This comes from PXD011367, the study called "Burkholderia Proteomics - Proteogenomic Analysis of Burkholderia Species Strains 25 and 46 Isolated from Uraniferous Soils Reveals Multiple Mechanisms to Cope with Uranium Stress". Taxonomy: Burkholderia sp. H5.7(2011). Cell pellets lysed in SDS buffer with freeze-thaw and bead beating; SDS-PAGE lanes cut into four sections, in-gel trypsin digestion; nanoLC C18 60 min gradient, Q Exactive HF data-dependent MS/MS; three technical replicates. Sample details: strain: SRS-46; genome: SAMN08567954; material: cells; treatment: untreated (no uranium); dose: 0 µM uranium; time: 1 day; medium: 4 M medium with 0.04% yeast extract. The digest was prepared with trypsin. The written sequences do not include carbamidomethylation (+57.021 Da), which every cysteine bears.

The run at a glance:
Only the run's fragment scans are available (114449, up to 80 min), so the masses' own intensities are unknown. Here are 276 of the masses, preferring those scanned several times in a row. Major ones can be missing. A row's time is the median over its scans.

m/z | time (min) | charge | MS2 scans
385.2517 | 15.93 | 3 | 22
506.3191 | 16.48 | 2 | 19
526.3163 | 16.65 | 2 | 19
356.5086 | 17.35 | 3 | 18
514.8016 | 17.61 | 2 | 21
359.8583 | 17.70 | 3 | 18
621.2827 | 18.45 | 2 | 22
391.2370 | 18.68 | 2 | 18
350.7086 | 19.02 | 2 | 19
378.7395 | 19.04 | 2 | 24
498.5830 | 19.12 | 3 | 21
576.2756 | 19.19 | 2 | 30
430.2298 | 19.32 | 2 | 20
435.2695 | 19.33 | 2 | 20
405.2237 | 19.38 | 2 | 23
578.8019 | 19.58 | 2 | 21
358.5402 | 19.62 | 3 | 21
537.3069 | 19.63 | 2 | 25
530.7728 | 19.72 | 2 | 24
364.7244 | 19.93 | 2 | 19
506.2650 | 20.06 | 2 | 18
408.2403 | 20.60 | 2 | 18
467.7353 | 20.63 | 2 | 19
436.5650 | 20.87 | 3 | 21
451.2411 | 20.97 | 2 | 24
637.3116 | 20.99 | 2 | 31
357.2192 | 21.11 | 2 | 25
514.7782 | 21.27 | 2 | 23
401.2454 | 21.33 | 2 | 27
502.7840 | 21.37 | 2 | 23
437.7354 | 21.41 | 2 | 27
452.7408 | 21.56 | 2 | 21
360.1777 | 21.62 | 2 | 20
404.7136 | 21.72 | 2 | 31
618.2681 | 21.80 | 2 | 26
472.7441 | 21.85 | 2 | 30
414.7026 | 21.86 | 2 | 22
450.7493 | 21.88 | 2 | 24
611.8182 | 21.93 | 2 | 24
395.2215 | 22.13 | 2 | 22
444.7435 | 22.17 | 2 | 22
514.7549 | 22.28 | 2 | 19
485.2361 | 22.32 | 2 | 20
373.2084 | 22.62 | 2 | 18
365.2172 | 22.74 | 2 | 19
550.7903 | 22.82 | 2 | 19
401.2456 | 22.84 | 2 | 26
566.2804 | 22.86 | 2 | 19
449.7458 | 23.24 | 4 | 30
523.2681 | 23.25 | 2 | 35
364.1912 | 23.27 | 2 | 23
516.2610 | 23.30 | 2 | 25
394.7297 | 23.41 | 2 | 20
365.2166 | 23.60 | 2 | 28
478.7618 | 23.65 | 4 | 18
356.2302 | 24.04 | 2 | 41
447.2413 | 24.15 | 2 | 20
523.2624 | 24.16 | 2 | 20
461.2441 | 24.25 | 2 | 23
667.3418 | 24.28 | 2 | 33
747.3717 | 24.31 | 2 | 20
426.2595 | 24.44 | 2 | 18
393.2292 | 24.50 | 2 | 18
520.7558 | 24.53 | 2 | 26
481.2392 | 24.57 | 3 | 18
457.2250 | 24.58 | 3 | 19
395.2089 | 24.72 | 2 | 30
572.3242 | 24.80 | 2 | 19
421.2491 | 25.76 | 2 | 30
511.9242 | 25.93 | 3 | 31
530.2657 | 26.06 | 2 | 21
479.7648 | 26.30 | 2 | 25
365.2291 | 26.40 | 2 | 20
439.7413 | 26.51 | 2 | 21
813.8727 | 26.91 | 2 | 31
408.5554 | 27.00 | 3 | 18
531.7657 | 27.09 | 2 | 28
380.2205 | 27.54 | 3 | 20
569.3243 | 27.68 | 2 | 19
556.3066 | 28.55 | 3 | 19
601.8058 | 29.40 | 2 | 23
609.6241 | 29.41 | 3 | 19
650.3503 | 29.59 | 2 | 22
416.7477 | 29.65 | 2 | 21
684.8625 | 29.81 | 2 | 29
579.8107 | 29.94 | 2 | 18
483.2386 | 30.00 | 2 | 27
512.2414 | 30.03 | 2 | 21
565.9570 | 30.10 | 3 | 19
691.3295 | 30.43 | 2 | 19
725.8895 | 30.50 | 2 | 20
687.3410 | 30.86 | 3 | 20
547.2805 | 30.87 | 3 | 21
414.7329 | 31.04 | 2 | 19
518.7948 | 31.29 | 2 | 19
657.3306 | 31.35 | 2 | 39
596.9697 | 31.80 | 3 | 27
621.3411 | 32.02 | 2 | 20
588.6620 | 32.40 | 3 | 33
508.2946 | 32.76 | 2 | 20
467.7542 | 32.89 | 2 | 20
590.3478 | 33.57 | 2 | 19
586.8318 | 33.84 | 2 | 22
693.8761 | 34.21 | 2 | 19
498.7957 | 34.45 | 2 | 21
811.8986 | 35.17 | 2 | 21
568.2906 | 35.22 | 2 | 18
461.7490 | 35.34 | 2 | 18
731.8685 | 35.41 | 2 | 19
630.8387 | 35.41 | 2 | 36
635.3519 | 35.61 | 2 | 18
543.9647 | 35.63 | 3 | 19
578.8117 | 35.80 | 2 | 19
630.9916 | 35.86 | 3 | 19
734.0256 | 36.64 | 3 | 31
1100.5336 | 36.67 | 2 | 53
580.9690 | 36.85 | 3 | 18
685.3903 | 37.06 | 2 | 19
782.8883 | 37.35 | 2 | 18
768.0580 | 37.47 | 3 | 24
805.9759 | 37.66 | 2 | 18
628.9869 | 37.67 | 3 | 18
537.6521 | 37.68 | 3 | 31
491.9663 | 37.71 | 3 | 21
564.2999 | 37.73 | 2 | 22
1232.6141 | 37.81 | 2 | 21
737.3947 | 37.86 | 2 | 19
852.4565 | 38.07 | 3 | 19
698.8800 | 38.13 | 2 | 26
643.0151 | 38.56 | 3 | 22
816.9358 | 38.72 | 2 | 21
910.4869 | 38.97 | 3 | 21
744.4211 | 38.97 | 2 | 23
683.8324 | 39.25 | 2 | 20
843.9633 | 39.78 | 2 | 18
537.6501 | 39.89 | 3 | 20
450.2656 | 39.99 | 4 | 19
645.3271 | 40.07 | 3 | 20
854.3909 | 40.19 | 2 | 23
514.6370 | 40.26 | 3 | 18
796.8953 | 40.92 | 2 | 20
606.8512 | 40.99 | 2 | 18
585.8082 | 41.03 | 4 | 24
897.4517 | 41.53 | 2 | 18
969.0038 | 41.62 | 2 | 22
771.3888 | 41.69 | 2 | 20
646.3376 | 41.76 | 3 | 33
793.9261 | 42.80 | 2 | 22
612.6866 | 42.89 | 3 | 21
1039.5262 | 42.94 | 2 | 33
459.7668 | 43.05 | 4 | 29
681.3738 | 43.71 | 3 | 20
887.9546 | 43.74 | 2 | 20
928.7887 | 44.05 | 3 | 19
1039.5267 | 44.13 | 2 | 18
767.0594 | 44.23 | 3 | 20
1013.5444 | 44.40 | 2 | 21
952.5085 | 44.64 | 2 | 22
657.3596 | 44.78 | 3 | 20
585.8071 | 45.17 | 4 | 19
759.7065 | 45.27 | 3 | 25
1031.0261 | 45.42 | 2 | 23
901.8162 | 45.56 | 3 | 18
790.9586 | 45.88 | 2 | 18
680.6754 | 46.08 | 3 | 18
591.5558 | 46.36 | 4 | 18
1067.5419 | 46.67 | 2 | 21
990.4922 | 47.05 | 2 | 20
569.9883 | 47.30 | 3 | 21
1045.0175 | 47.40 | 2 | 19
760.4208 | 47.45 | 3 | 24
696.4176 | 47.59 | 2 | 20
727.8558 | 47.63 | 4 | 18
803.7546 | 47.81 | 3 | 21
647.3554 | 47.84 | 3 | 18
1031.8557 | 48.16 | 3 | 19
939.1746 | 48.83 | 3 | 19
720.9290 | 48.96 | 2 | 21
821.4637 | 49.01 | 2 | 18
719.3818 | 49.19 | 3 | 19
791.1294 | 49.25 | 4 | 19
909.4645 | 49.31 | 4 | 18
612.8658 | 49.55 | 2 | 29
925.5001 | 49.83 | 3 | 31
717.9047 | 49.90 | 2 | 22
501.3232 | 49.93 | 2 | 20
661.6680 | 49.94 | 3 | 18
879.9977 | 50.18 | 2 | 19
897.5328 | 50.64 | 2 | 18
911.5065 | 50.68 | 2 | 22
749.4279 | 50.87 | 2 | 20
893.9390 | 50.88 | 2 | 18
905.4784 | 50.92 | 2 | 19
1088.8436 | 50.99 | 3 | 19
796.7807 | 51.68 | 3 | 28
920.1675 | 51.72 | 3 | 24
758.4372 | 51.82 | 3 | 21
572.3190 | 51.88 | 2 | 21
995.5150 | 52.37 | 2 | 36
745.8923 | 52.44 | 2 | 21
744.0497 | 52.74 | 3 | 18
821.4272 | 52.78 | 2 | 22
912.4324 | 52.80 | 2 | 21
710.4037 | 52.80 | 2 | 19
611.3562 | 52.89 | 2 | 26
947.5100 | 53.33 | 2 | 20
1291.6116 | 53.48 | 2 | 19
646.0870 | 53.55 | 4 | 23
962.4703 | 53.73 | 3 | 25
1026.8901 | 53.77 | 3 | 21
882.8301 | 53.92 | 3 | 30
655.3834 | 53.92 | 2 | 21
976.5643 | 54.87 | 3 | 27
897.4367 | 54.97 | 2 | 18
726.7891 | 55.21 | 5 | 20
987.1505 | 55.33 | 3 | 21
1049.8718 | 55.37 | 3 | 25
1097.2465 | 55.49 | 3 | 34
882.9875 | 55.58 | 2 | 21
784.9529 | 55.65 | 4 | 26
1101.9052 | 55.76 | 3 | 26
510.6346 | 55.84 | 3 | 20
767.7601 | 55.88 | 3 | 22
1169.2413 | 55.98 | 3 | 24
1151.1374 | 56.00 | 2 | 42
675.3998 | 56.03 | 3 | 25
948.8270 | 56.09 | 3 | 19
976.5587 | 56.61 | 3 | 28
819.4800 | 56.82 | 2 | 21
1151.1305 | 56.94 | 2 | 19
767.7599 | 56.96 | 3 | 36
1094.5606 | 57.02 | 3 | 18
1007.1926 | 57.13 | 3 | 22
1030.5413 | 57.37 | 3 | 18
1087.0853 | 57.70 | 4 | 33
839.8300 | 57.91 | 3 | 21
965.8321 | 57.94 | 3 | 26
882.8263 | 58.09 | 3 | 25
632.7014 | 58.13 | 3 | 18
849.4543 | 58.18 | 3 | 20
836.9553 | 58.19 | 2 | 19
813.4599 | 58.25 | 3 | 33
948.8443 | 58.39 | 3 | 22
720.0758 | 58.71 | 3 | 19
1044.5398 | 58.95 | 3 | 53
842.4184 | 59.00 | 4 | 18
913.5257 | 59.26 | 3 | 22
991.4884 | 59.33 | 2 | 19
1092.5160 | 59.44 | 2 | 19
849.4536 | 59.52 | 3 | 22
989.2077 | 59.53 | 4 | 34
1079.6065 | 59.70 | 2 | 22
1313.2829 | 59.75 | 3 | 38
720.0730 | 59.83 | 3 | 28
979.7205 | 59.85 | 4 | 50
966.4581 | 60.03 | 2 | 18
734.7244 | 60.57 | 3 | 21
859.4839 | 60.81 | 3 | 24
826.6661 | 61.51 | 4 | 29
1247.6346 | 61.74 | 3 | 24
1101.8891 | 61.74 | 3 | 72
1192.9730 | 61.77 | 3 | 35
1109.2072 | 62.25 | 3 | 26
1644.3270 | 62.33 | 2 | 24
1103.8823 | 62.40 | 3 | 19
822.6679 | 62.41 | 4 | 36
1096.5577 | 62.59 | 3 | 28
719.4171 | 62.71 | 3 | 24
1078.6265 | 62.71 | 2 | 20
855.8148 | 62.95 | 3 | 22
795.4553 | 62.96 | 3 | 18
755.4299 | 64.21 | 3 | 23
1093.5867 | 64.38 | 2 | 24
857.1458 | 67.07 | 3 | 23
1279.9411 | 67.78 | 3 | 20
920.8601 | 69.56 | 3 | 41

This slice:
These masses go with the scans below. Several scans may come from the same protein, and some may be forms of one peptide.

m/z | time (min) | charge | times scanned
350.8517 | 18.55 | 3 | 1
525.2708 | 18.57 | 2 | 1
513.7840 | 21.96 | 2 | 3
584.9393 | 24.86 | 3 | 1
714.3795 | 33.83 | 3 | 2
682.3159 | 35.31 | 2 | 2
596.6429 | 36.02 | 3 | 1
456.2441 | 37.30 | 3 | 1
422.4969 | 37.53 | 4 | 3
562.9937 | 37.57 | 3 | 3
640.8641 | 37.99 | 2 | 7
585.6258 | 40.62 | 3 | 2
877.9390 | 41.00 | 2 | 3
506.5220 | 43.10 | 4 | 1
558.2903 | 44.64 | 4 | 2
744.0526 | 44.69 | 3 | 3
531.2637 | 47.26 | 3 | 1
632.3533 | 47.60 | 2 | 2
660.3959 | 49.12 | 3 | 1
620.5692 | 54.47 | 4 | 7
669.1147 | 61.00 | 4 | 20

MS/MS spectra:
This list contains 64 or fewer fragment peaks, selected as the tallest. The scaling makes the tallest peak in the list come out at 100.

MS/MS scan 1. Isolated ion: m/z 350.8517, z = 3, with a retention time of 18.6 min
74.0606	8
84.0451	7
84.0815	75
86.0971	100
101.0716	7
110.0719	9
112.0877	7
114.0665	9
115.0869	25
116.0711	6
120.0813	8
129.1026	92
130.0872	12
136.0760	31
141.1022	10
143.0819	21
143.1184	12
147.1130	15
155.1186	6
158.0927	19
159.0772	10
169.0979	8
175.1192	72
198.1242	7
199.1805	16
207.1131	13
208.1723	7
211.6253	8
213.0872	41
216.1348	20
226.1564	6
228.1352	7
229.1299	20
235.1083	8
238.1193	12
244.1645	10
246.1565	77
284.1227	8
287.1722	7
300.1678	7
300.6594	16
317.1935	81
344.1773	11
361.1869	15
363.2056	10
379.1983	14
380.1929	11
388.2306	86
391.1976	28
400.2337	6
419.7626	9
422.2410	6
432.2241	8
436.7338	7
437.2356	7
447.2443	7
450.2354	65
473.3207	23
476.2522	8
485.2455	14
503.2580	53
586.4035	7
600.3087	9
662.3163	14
Peak assignments:
mz,ion
175.1192,y1 +R
246.1565,y2 +A
317.1935,y3 +A
388.2306,y4 +A
503.2580,y5 +D
600.3087,y6 +P
300.6594,y6(2+)
216.1348,b2 +SK
379.1983,b3 +Y
450.2354,b4 +A
662.3163,b6 +PD
158.0927,y1-NH3
229.1299,y2-NH3
300.1678,y3-NH3
485.2455,y5-H2O
198.1242,b2-H2O
361.1869,b3-H2O
432.2241,b4-H2O
422.2410,a4
115.0869,internal AA-CO
141.1022,internal AP-CO
143.0819,internal AA
169.0979,internal AP
207.1131,internal YA-CO
213.0872,internal PD
235.1083,internal YA
284.1227,internal APD
363.2056,internal KYA
84.0815,imm K-NH3
112.0877,imm R-NH3
136.0760,imm Y
Match: SKYAPDAAAR with an M+1 precursor (confidence 98%)

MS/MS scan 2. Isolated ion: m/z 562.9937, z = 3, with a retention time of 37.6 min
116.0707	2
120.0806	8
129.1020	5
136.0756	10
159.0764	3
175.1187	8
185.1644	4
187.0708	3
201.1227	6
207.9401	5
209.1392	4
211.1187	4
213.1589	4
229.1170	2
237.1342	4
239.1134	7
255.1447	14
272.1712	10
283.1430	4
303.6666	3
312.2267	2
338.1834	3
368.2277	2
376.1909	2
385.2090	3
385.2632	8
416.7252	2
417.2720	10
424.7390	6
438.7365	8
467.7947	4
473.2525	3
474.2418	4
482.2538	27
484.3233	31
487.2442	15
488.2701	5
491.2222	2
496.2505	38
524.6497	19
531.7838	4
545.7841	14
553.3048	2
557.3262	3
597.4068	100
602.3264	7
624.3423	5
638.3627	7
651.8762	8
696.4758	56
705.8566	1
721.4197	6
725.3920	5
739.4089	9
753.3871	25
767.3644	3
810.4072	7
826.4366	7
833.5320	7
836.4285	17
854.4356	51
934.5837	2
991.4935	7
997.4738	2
Peak assignments:
mz,ion
175.1187,y1 +R
272.1712,y2 +P
484.3233,y4 +VI
597.4068,y5 +L
696.4758,y6 +V
833.5320,y7 +H
417.2720,y7(2+)
934.5837,y8 +T
467.7947,y8(2+)
651.8762,y12(2+)
524.6497,y14(3+) +IR
229.1170,b2 +DI
553.3048,b5 +RPA
624.3423,b6 +A
753.3871,b7 +E
854.4356,b8 +T
991.4935,b9 +H
496.2505,b9(2+)
545.7841,b10(2+) +V
602.3264,b11(2+) +L
255.1447,y2-NH3
368.2277,y3-NH3
721.4197,y13-NH3(2+)
836.4285,b8-H2O
487.2442,b9-H2O(2+)
201.1227,a2
725.3920,a7
826.4366,a8
185.1644,internal VL-CO
209.1392,internal HV-CO
211.1187,internal TH-CO
213.1589,internal VL
237.1342,internal HV
239.1134,internal TH
312.2267,internal VLV
338.1834,internal THV
Match: DIRPAAETHVLVIPR (confidence 99%)

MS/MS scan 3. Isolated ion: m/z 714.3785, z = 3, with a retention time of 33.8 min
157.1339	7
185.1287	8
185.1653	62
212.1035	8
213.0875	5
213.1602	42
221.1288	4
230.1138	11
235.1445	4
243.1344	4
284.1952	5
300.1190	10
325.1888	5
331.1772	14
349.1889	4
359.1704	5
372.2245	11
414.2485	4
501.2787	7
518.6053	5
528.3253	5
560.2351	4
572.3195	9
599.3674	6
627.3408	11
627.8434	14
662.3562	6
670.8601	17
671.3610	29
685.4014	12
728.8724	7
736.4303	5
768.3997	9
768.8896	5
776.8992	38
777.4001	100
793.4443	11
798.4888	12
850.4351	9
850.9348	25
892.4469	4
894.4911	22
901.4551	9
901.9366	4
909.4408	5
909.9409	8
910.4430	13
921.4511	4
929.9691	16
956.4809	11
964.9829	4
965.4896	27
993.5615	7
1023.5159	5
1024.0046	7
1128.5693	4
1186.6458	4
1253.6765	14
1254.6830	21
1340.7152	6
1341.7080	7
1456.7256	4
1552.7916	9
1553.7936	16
Peak assignments:
mz,ion
372.2245,y4
528.3253,y5 +R
599.3674,y6 +A
736.4303,y7 +H
793.4443,y8 +G
894.4911,y9 +T
993.5615,y10 +V
1253.6765,y12 +PY
627.3408,y12(2+)
1340.7152,y13 +S
670.8601,y13(2+)
1552.7916,y15 +PD
776.8992,y15(2+)
850.4351,y16(2+) +F
964.9829,y19(2+) +AGT
213.1602,b2 +VL
284.1952,b3 +A
892.4469,y17-NH3(2+)
956.4809,y19-NH3(2+)
185.1653,a2
212.1035,internal AGT-H2O
230.1138,internal AGT
300.1190,internal PDS
560.2351,internal PDSPY
627.8434,y12(2+)+i
1254.6830,y12+i
1341.7080,y13+i
1553.7936,y15+i
Match: VLAGTFPDSPYVTGHARPGAK (confidence 99%)

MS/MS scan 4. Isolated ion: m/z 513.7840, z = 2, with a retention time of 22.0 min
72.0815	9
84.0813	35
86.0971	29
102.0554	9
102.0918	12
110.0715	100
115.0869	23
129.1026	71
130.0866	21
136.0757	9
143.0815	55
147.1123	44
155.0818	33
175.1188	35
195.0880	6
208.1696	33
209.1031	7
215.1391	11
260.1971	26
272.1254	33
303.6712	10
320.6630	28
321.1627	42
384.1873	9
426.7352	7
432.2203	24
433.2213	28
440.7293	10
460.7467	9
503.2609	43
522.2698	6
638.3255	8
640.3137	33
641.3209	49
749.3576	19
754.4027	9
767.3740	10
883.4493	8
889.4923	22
Peak assignments:
mz,ion
147.1123,y1 +K
260.1971,y2 +I
889.4923,y8
195.0880,b2 +HG
638.3255,b6
767.3740,b7 +E
384.1873,b7(2+)
440.7293,b8(2+) +I
129.1026,y1-H2O
130.0866,y1-NH3
749.3576,b7-H2O
432.2203,b8-NH3(2+)
84.0813,imm K-NH3
86.0971,imm L/I
102.0554,imm E
110.0715,imm H
Match: HGDSLKEIK (confidence 80%)

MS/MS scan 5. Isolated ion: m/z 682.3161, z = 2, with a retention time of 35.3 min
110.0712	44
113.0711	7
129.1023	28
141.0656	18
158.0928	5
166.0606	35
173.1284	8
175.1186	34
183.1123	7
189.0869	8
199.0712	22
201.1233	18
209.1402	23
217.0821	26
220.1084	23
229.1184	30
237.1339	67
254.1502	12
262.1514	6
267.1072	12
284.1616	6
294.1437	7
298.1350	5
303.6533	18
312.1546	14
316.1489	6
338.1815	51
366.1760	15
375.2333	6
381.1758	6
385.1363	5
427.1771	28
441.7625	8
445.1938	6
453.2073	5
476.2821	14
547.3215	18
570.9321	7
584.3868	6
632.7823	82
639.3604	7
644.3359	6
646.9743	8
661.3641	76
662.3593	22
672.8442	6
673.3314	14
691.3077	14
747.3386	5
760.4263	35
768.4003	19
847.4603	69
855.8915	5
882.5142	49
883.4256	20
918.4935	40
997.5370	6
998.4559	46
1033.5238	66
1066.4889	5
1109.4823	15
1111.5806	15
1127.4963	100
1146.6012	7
Peak assignments:
mz,ion
175.1186,y1 +R
639.3604,y5
768.4003,y6 +E
883.4256,y7 +D
998.4559,y8 +D
1127.4963,y9 +E
632.7823,y10(2+) +H
237.1339,b2 +VH
366.1760,b3 +E
158.0928,y1-NH3
1109.4823,y9-H2O
209.1402,a2
338.1815,a3
110.0712,imm H
Match: VHEDDEFVAFR (confidence 99%)
Another precursor seems to contribute: ESIDASVNATLSR, 2+, precursor 681.85. Ions: b2 217.0821, y2 262.1514, y3 375.2333, b4 445.1938, y4 476.2821, y5 547.3215, y6 661.3641, y7 760.4263, y8 847.4603, y9 918.4935, y10 1033.5238, y11 1146.6012

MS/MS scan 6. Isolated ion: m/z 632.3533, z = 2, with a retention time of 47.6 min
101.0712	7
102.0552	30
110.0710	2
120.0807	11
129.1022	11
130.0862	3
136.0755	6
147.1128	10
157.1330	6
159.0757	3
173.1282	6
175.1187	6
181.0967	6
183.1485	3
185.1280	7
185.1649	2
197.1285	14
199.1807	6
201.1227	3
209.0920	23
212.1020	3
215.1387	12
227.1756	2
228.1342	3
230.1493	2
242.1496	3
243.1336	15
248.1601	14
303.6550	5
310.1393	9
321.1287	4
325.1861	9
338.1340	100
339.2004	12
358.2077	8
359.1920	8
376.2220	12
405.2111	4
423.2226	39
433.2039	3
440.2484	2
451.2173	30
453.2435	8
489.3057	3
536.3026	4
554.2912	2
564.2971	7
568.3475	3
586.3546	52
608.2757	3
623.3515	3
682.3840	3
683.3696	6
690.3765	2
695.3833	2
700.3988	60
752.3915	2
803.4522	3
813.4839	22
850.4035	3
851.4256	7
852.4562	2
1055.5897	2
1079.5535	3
Peak assignments:
mz,ion
147.1128,y1 +K
248.1601,y2 +T
376.2220,y3 +Q
489.3057,y4 +L
586.3546,y5 +P
700.3988,y6 +N
813.4839,y7 +I
209.0920,b2 +[-17.0265]-QP
338.1340,b3 +E
451.2173,b4 +L
564.2971,b5 +I
129.1022,y1-H2O
130.0862,y1-NH3
230.1493,y2-H2O
358.2077,y3-H2O
359.1920,y3-NH3
568.3475,y5-H2O
682.3840,y6-H2O
683.3696,y6-NH3
433.2039,b4-H2O
181.0967,a2
310.1393,a3
423.2226,a4
623.3515,prec-H2O(2+)
199.1807,internal LI-CO
212.1020,internal NP
215.1387,internal EL-CO
227.1756,internal LI
228.1342,internal IN
242.1496,internal LQ
243.1336,internal EL
325.1861,internal INP
339.2004,internal PLQ
440.2484,internal PLQT
453.2435,internal NPLQ
101.0712,imm Q
102.0552,imm E
Match: [-17.0265]-QPELINPLQTK (confidence 99%)

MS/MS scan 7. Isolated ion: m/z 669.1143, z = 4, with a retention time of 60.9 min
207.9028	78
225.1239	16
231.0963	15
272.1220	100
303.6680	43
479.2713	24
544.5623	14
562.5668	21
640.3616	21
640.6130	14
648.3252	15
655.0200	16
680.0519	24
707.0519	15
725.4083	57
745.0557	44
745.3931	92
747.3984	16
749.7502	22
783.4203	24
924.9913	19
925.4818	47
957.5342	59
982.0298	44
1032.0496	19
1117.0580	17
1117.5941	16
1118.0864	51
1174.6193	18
Peak assignments: nothing assigned
Match: none found

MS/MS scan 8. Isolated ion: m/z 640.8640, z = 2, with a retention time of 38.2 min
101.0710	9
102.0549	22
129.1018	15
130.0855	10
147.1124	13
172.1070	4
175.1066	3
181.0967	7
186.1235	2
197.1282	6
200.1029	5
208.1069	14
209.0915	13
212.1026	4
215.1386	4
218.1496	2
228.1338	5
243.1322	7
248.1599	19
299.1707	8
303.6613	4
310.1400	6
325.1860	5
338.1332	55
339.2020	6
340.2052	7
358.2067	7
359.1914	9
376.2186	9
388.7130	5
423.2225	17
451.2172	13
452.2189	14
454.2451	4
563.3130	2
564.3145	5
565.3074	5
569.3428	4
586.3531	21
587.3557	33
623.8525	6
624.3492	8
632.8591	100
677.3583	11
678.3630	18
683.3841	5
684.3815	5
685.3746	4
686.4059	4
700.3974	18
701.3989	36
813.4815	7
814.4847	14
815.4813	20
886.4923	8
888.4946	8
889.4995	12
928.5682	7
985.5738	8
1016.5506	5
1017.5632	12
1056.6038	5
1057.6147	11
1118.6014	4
Against scan 6, this peptide measures about 17.02 Da heavier. Shared peaks include that scan's y1, y2, y3, y5, y6 and y7.
Peak assignments:
mz,ion
147.1124,y1 +K
248.1599,y2 +T
376.2186,y3 +Q
586.3531,y5 +PL
700.3974,y6 +N
813.4815,y7 +I
129.1018,y1-H2O
130.0855,y1-NH3
358.2067,y3-H2O
359.1914,y3-NH3
208.1069,b2-H2O
209.0915,b2-NH3
338.1332,b3-NH3
451.2172,b4-NH3
563.3130,b5-H2O
677.3583,b6-H2O
101.0710,a1
325.1860,internal INP
339.2020,internal PLQ
102.0549,imm E
Match: QPELINPLQTK (confidence 99%)

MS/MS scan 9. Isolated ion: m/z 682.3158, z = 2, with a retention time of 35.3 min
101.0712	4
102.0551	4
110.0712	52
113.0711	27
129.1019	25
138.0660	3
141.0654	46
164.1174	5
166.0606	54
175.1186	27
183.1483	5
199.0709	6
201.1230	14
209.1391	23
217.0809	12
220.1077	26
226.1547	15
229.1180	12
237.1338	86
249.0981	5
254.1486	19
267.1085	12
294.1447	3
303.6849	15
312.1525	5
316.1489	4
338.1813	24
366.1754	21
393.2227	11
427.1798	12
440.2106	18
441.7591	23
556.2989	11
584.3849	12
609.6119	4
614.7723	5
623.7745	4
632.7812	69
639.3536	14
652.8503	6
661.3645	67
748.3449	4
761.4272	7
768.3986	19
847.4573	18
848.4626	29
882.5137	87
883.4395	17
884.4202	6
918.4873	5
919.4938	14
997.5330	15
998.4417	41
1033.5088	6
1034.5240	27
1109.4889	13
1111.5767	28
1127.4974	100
The same precursor as scan 5 and at about the same time. Recurring here: that scan's b2, b3, y1, y5, y6, y9 and y10(2+).
Peak assignments:
mz,ion
175.1186,y1 +R
393.2227,y3 +AF
639.3536,y5 +FV
768.3986,y6 +E
1127.4974,y9 +EDD
632.7812,y10(2+) +H
237.1338,b2 +VH
366.1754,b3 +E
1109.4889,y9-H2O
623.7745,y10-H2O(2+)
209.1391,a2
338.1813,a3
249.0981,internal HE-H2O
267.1085,internal HE
102.0551,imm E
110.0712,imm H
Match: VHEDDEFVAFR (confidence 99%)

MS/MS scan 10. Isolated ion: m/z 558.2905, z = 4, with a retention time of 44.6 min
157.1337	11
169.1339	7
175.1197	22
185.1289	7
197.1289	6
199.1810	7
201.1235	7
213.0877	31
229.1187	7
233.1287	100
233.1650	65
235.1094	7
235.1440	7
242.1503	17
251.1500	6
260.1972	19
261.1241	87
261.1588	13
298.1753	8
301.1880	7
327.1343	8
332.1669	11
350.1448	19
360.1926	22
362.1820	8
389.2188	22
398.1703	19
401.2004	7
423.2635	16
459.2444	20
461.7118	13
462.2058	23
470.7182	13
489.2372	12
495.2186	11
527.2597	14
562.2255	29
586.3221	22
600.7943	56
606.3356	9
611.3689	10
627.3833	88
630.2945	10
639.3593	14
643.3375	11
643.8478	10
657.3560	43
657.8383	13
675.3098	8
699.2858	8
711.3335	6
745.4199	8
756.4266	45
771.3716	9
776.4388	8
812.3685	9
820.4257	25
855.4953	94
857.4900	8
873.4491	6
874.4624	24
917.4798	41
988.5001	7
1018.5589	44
Peak assignments:
mz,ion
260.1972,y2 +LK
423.2635,y3 +Y
586.3221,y4 +Y
657.3560,y5 +A
820.4257,y6 +Y
917.4798,y7 +P
459.2444,y7(2+)
261.1588,b2 +FI
389.2188,b3 +Q
639.3593,b5 +LH
988.5001,b8 +PDH
600.7943,b10(2+) +PD
360.1926,b6-NH3(2+)
233.1650,a2
611.3689,a5
350.1448,internal HPD
398.1703,internal YAY
489.2372,internal DIPY
562.2255,internal PDHPD
675.3098,internal PDHPDI
771.3716,internal PYAYYL
Match: FIQLHPDHPDIPYAYYLK (confidence 99%)

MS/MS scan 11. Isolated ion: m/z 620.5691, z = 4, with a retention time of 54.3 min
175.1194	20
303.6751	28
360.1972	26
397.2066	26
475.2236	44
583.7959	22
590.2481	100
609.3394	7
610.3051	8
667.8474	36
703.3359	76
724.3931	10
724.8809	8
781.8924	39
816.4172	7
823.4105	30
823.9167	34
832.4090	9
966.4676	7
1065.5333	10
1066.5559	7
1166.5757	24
Peak assignments: nothing assigned
Match: no peptide assigned

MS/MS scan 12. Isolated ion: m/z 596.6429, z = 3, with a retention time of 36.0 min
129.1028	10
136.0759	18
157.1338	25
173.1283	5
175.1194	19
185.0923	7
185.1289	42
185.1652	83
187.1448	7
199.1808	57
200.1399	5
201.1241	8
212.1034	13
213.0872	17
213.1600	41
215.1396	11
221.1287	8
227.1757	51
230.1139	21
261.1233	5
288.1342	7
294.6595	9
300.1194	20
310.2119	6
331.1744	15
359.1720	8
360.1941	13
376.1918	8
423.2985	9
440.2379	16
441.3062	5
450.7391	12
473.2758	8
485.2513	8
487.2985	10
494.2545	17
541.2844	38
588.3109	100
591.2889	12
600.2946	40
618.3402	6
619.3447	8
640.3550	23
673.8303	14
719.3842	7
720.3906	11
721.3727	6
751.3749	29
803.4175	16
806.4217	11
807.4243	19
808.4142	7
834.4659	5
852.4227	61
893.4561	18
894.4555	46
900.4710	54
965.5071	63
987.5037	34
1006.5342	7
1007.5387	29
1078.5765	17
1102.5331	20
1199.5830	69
Compared with scan 3, the neutral mass is about 353.21 Da lighter. The peaks in common include scan 3's b2. Shifted by that mass: that scan's y5 to 175.1194 (y1 here), y8 to 440.2379 (y4 here), y9 to 541.2844 (y5 here), y10 to 640.3550 (y6 here), y12 to 900.4710 (y8 here).
Peak assignments:
mz,ion
175.1194,y1 +R
440.2379,y4 +GHA
541.2844,y5 +T
640.3550,y6 +V
803.4175,y7 +Y
900.4710,y8 +P
450.7391,y8(2+)
987.5037,y9 +S
494.2545,y9(2+)
1102.5331,y10 +D
1199.5830,y11 +P
600.2946,y11(2+)
673.8303,y12(2+) +F
213.1600,b2 +VL
485.2513,y9-H2O(2+)
591.2889,y11-H2O(2+)
185.1652,a2
894.4555,prec(2+)
212.1034,internal AGT-H2O
230.1139,internal AGT
300.1194,internal PDS
360.1941,internal PYV
136.0759,imm Y
Match: VLAGTFPDSPYVTGHAR (confidence 99%)

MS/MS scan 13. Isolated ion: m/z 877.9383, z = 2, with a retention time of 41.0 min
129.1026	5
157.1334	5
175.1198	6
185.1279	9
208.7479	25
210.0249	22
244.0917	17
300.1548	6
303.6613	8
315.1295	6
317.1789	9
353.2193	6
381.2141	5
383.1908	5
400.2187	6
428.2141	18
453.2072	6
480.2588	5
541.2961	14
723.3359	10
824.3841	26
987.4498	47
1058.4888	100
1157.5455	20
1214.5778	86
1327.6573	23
Peak assignments:
mz,ion
175.1198,y1 +R
480.2588,y4 +TGF
723.3359,y7 +GGE
824.3841,y8 +T
987.4498,y9 +Y
1058.4888,y10 +A
1157.5455,y11 +V
1214.5778,y12 +G
1327.6573,y13 +L
185.1279,b2 +LA
300.1548,b3 +D
428.2141,b4 +Q
541.2961,b5 +L
157.1334,a2
400.2187,a4
244.0917,internal DQ
315.1295,internal ADQ
Match: LADQLGVAYTGGETGFR (confidence 99%)

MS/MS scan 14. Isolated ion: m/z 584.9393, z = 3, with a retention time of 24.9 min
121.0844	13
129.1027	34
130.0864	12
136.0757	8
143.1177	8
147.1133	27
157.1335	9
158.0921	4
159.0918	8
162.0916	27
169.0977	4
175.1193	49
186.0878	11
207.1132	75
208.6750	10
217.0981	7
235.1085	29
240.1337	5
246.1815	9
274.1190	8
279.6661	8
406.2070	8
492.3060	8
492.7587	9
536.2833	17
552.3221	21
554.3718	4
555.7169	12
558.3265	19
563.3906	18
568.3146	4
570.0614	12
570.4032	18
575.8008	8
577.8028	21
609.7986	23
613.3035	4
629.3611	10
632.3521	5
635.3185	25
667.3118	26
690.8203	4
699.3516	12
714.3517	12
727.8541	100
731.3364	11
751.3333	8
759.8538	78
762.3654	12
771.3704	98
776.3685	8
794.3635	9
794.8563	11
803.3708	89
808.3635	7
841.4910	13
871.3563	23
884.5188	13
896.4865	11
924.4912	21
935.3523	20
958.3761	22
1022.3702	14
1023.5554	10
Peak assignments:
mz,ion
175.1193,y1 +R
536.2833,y9(2+)
609.7986,y10(2+) +M[+15.9949]
667.3118,y11(2+) +D
731.3364,y12(2+) +Q
759.8538,y13(2+) +G
803.3708,y14(2+) +S
235.1085,b2 +FS
158.0921,y1-NH3
577.8028,y10-CH4SO(2+)
635.3185,y11-CH4SO(2+)
727.8541,y13-CH4SO(2+)
751.3333,y13-NH3(2+)
771.3704,y14-CH4SO(2+)
794.3635,y14-H2O(2+)
794.8563,y14-NH3(2+)
217.0981,b2-H2O
274.1190,b3-H2O
207.1132,a2
Match: FSGQDM[+15.9949]SERDPQALR (confidence 99%)

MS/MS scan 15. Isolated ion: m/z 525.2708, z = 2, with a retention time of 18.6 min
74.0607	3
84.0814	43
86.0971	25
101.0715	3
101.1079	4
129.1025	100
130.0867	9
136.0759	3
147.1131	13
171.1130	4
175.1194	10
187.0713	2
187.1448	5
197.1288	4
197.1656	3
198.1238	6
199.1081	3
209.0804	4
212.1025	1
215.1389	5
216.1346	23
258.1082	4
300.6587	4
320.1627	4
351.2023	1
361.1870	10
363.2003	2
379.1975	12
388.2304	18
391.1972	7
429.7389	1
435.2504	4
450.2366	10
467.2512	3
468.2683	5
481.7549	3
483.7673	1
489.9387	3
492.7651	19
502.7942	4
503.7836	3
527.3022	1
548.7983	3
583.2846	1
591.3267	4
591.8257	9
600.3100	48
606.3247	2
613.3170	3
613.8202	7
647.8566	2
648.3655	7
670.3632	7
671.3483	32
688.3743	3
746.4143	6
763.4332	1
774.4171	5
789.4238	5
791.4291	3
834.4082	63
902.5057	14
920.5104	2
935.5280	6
Peak assignments:
mz,ion
175.1194,y1 +R
388.2304,y4 +AAA
600.3100,y6 +PD
300.6587,y6(2+)
671.3483,y7 +A
834.4082,y8 +Y
481.7549,y9(2+) +K
216.1346,b2 +SK
379.1975,b3 +Y
450.2366,b4 +A
583.2846,y6-NH3
198.1238,b2-H2O
199.1081,b2-NH3
361.1870,b3-H2O
351.2023,a3
258.1082,internal DAA
363.2003,internal KYA
84.0814,imm K-NH3
101.1079,imm K
136.0759,imm Y
Match: SKYAPDAAAR (confidence 99%)

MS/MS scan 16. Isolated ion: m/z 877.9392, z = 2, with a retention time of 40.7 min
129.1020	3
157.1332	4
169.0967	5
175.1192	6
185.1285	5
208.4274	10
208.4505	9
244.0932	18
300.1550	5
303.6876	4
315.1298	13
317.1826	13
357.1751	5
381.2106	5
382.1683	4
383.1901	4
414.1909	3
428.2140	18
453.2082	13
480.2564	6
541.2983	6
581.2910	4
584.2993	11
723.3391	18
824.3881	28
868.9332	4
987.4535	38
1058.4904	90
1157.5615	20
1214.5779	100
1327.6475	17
Same precursor as scan 13 and at about the same time. Shared peaks include that scan's y1, y4, y7, y8, y9, y10, y11 and y12.
Peak assignments:
mz,ion
175.1192,y1 +R
480.2564,y4 +TGF
723.3391,y7 +GGE
824.3881,y8 +T
987.4535,y9 +Y
1058.4904,y10 +A
1157.5615,y11 +V
1214.5779,y12 +G
185.1285,b2 +LA
300.1550,b3 +D
428.2140,b4 +Q
541.2983,b5 +L
581.2910,b6-NH3
157.1332,a2
868.9332,prec-H2O(2+)
244.0932,internal DQ
315.1298,internal ADQ
357.1751,internal DQL
Match: LADQLGVAYTGGETGFR (confidence 99%)

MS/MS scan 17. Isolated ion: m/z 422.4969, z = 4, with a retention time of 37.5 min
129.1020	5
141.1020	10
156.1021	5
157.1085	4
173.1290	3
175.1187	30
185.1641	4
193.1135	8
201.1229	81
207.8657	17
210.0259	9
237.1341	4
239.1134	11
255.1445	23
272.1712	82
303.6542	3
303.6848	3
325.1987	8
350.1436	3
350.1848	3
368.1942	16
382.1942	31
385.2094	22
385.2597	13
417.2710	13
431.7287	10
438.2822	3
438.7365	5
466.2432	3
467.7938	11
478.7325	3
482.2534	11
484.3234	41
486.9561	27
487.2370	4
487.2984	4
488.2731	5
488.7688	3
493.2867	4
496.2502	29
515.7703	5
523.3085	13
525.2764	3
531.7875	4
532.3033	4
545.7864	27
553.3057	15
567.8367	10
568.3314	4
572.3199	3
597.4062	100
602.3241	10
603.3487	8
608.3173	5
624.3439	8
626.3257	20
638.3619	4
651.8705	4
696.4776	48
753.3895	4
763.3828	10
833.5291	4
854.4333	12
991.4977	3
The same neutral mass as scan 2, at another charge and at about the same time. Shared peaks include scan 2's y1, y2, y4, y5, y6, y7, y7(2+) and y8(2+).
Peak assignments:
mz,ion
175.1187,y1 +R
272.1712,y2 +P
385.2597,y3 +I
484.3234,y4 +V
597.4062,y5 +L
696.4776,y6 +V
833.5291,y7 +H
417.2710,y7(2+)
467.7938,y8(2+) +T
567.8367,y10(2+) +AE
603.3487,y11(2+) +A
486.9561,y13(3+) +RP
193.1135,b3(2+) +DIR
553.3057,b5 +PA
624.3439,b6 +A
753.3895,b7 +E
854.4333,b8 +T
991.4977,b9 +H
496.2502,b9(2+)
545.7864,b10(2+) +V
602.3241,b11(2+) +L
651.8705,b12(2+) +V
157.1085,y1-H2O
255.1445,y2-NH3
523.3085,y9-H2O(2+)
368.1942,b3-NH3
487.2370,b9-H2O(2+)
201.1229,a2
237.1341,internal HV
239.1134,internal TH
325.1987,internal RPA
438.2822,internal IRPA
Match: DIRPAAETHVLVIPR (confidence 99%)

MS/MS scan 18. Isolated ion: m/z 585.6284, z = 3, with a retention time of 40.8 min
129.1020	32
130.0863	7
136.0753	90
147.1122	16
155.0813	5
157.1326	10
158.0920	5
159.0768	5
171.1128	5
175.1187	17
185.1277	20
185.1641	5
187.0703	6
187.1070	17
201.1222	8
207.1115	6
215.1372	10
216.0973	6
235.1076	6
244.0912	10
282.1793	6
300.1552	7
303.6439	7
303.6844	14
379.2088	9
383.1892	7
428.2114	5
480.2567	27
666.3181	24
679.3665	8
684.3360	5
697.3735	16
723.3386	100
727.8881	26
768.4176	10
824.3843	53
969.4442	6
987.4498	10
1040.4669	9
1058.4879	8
The same neutral mass as scan 16, at another charge and at about the same time. Recurring here: scan 16's b3, b4, y1, y4, y7, y8, y9 and y10.
Peak assignments:
mz,ion
175.1187,y1 +R
379.2088,y3 +GF
480.2567,y4 +T
666.3181,y6 +GE
723.3386,y7 +G
824.3843,y8 +T
987.4498,y9 +Y
1058.4879,y10 +A
185.1277,b2 +LA
300.1552,b3 +D
428.2114,b4 +Q
768.4176,b8
158.0920,y1-NH3
969.4442,y9-H2O
1040.4669,y10-H2O
679.3665,b7-H2O
157.1326,a2
159.0768,internal TG
171.1128,internal LG
187.0703,internal AD
207.1115,internal AY-CO
216.0973,internal TGG
235.1076,internal AY
244.0912,internal DQ
136.0753,imm Y
Match: LADQLGVAYTGGETGFR (confidence 99%)

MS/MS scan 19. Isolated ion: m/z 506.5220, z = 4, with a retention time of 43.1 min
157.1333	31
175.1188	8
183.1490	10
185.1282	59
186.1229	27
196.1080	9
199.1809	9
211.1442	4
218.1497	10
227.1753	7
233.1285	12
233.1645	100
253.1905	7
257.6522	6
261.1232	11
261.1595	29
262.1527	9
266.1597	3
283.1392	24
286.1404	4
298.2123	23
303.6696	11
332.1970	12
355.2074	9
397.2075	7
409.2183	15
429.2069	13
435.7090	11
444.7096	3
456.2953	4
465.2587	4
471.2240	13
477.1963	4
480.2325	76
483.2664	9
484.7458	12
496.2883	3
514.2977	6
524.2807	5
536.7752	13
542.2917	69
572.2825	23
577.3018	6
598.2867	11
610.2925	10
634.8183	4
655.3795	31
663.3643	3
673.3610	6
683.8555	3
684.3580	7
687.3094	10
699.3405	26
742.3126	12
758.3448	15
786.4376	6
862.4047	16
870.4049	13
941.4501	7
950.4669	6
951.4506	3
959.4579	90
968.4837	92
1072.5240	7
Peak assignments: nothing assigned
Match: none found
Several fragments fit a peptide of similar m/z: AGKGDIIVNGKPIADYFSR, 4+, precursor 506.03. Ions: y1 175.1188, y2 262.1527, y3 409.2183, b5 429.2069, b6 542.2917, y4 572.2825, b7 655.3795, y5 687.3094, y6 758.3448, y8 968.4837

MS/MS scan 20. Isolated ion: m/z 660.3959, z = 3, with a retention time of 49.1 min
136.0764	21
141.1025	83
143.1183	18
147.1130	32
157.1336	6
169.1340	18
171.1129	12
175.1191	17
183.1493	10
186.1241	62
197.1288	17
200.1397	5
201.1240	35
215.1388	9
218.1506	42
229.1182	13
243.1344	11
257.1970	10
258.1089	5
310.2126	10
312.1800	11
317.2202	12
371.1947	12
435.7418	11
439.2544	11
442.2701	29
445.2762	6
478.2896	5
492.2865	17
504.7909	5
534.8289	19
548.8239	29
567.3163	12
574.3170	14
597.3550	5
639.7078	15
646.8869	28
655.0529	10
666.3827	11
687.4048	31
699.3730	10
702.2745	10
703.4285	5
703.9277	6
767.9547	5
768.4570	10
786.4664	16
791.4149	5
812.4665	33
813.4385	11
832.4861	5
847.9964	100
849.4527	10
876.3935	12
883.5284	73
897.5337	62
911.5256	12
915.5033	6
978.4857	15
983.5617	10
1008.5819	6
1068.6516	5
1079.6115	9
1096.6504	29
Peak assignments: nothing assigned
Match: none found

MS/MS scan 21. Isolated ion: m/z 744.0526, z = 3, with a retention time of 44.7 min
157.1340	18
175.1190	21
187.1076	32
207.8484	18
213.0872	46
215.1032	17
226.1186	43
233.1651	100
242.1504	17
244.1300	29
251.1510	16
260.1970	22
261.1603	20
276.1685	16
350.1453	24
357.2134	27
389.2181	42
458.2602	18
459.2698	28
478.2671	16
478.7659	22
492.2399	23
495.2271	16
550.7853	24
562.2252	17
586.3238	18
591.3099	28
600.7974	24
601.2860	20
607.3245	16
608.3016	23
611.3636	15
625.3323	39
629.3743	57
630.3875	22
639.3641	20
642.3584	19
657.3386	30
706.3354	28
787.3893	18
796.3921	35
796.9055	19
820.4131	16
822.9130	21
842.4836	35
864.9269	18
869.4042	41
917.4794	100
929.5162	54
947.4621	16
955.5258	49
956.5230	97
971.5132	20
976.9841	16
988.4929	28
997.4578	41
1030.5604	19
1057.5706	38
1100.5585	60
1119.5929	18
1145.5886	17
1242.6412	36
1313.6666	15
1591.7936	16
Same neutral mass as scan 10, in a different charge state and at about the same time. Recurring here: scan 10's b3, b5, b8, b10(2+), y2, y4, y6 and y7.
Peak assignments:
mz,ion
260.1970,y2 +LK
586.3238,y4 +YY
820.4131,y6 +YA
917.4794,y7 +P
1030.5604,y8 +I
1145.5886,y9 +D
1242.6412,y10 +P
1591.7936,y13 +PDH
796.3921,y13(2+)
864.9269,y14(2+) +H
261.1603,b2 +FI
389.2181,b3 +Q
639.3641,b5 +LH
988.4929,b8 +PDH
600.7974,b10(2+) +PD
1313.6666,b11 +I
657.3386,b11(2+)
787.3893,b13(2+) +PY
822.9130,b14(2+) +A
976.9841,b16-H2O(2+)
233.1651,a2
611.3636,a5
350.1453,internal HPD
495.2271,internal PYAY
562.2252,internal PDHPD
Match: FIQLHPDHPDIPYAYYLK (confidence 99%)

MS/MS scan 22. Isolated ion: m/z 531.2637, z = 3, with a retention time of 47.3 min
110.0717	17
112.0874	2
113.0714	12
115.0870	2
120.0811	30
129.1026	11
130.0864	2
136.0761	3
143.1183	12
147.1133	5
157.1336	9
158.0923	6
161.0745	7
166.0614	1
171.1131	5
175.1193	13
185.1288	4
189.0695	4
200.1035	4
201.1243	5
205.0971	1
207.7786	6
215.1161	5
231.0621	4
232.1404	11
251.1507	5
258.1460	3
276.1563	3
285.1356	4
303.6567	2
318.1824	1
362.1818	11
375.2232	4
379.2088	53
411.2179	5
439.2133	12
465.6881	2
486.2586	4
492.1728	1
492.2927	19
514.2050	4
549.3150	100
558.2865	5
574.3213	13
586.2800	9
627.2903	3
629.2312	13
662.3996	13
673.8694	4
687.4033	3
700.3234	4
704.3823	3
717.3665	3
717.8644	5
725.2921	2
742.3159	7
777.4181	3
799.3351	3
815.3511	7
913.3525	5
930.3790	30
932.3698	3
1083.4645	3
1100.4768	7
Peak assignments:
mz,ion
175.1193,y1 +R
232.1404,y2 +G
379.2088,y3 +F
492.2927,y4 +L
549.3150,y5 +G
662.3996,y6 +L
777.4181,y7 +D
189.0695,b2 +GM
439.2133,b4 +IH
586.2800,b5 +F
700.3234,b6 +N
815.3511,b7 +D
930.3790,b8 +D
465.6881,b8(2+)
1100.4768,b10 +LG
158.0923,y1-NH3
215.1161,y2-NH3
362.1818,y3-NH3
913.3525,b8-NH3
1083.4645,b10-NH3
161.0745,a2
411.2179,a4
558.2865,a5
143.1183,internal LG-CO
171.1131,internal LG
205.0971,internal FG
231.0621,internal DD
251.1507,internal IH
285.1356,internal HF
318.1824,internal GLF
492.1728,internal FNDD
514.2050,internal HFND
110.0717,imm H
112.0874,imm R-NH3
120.0811,imm F
Match: GMIHFNDDLGLFGR (confidence 99%)

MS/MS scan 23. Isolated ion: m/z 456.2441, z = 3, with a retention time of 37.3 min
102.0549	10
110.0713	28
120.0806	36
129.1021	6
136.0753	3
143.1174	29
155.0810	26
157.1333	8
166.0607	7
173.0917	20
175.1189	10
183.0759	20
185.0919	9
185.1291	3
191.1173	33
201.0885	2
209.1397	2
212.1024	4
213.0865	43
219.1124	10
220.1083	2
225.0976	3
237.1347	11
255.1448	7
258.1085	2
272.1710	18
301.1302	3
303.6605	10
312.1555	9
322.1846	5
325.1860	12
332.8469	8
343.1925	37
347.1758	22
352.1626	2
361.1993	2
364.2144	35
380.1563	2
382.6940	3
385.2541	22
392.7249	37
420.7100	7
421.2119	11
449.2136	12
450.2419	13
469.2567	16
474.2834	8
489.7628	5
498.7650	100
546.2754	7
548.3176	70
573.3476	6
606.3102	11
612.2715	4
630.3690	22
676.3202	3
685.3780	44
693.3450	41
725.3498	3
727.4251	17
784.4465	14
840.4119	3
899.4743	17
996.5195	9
Peak assignments:
mz,ion
175.1189,y1 +R
272.1710,y2 +P
385.2541,y3 +L
548.3176,y4 +Y
685.3780,y5 +H
343.1925,y5(2+)
784.4465,y6 +V
392.7249,y6(2+)
899.4743,y7 +D
450.2419,y7(2+)
996.5195,y8 +P
498.7650,y8(2+)
201.0885,b2 +EA
258.1085,b3 +G
255.1448,y2-NH3
489.7628,y8-H2O(2+)
183.0759,b2-H2O
102.0549,a1
173.0917,a2
185.0919,internal PD-CO
209.1397,internal VH-CO
213.0865,internal PD
237.1347,internal VH
301.1302,internal HY
312.1555,internal PDV
352.1626,internal DVH
449.2136,internal PDVH
110.0713,imm H
136.0753,imm Y
Match: EAGLPDVHYLPR (confidence 99%)
Another precursor seems to contribute: IAPGVIWR, 2+, precursor 456.28. Ions: b2 185.1291, y2 361.1993, y3 474.2834, y4 573.3476, y5 630.3690, y6 727.4251

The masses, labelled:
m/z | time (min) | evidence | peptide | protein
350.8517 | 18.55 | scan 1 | SKYAPDAAAR with an M+1 precursor | yfiO
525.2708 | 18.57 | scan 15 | SKYAPDAAAR | yfiO
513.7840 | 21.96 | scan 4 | HGDSLKEIK (uncertain) | KRT2 of Homo sapiens (or a close relative), a contaminant, if the peptide is right
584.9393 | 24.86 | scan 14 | FSGQDM[+15.9949]SERDPQALR | yfiO
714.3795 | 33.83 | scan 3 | VLAGTFPDSPYVTGHARPGAK | yfiO
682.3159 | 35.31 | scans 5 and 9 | VHEDDEFVAFR | HIT domain protein (A0AA88Z701)
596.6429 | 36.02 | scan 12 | VLAGTFPDSPYVTGHAR | yfiO
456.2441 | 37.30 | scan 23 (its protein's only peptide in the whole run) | EAGLPDVHYLPR | Nucleotidyltransferase domain-containing protein (A0A2S8J1G0) (rests on one peptide)
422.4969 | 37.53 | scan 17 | DIRPAAETHVLVIPR | HIT domain protein (A0AA88Z701)
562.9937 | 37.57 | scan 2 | DIRPAAETHVLVIPR | HIT domain protein (A0AA88Z701)
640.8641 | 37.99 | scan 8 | QPELINPLQTK | atpE
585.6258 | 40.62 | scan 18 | LADQLGVAYTGGETGFR | HIT domain protein (A0AA88Z701)
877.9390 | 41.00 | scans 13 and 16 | LADQLGVAYTGGETGFR | HIT domain protein (A0AA88Z701)
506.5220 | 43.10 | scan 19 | unknown | -
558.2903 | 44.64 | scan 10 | FIQLHPDHPDIPYAYYLK | yfiO
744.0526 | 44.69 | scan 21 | FIQLHPDHPDIPYAYYLK | yfiO
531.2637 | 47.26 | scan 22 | GMIHFNDDLGLFGR | yfiO
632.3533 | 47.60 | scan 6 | [-17.0265]-QPELINPLQTK | atpE
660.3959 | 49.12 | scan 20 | unknown | -
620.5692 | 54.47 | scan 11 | unknown | -
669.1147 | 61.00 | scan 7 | unknown | -

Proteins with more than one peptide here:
- Scans 1, 3, 10, 12, 14, 15, 21 and 22: 6 peptides of Outer membrane protein assembly factor BamD (yfiO, A0AA89CDT0, Burkholderia cepacia). These scans cover residues 106-152, 168-177 and 248-268 of its 274 residues.
- Scans 2, 5, 9, 13, 16, 17 and 18: 3 peptides of HIT domain protein (DM43_6183, A0AA88Z701, Burkholderia cepacia). These scans cover residues 22-47 and 74-90 of its 121 residues.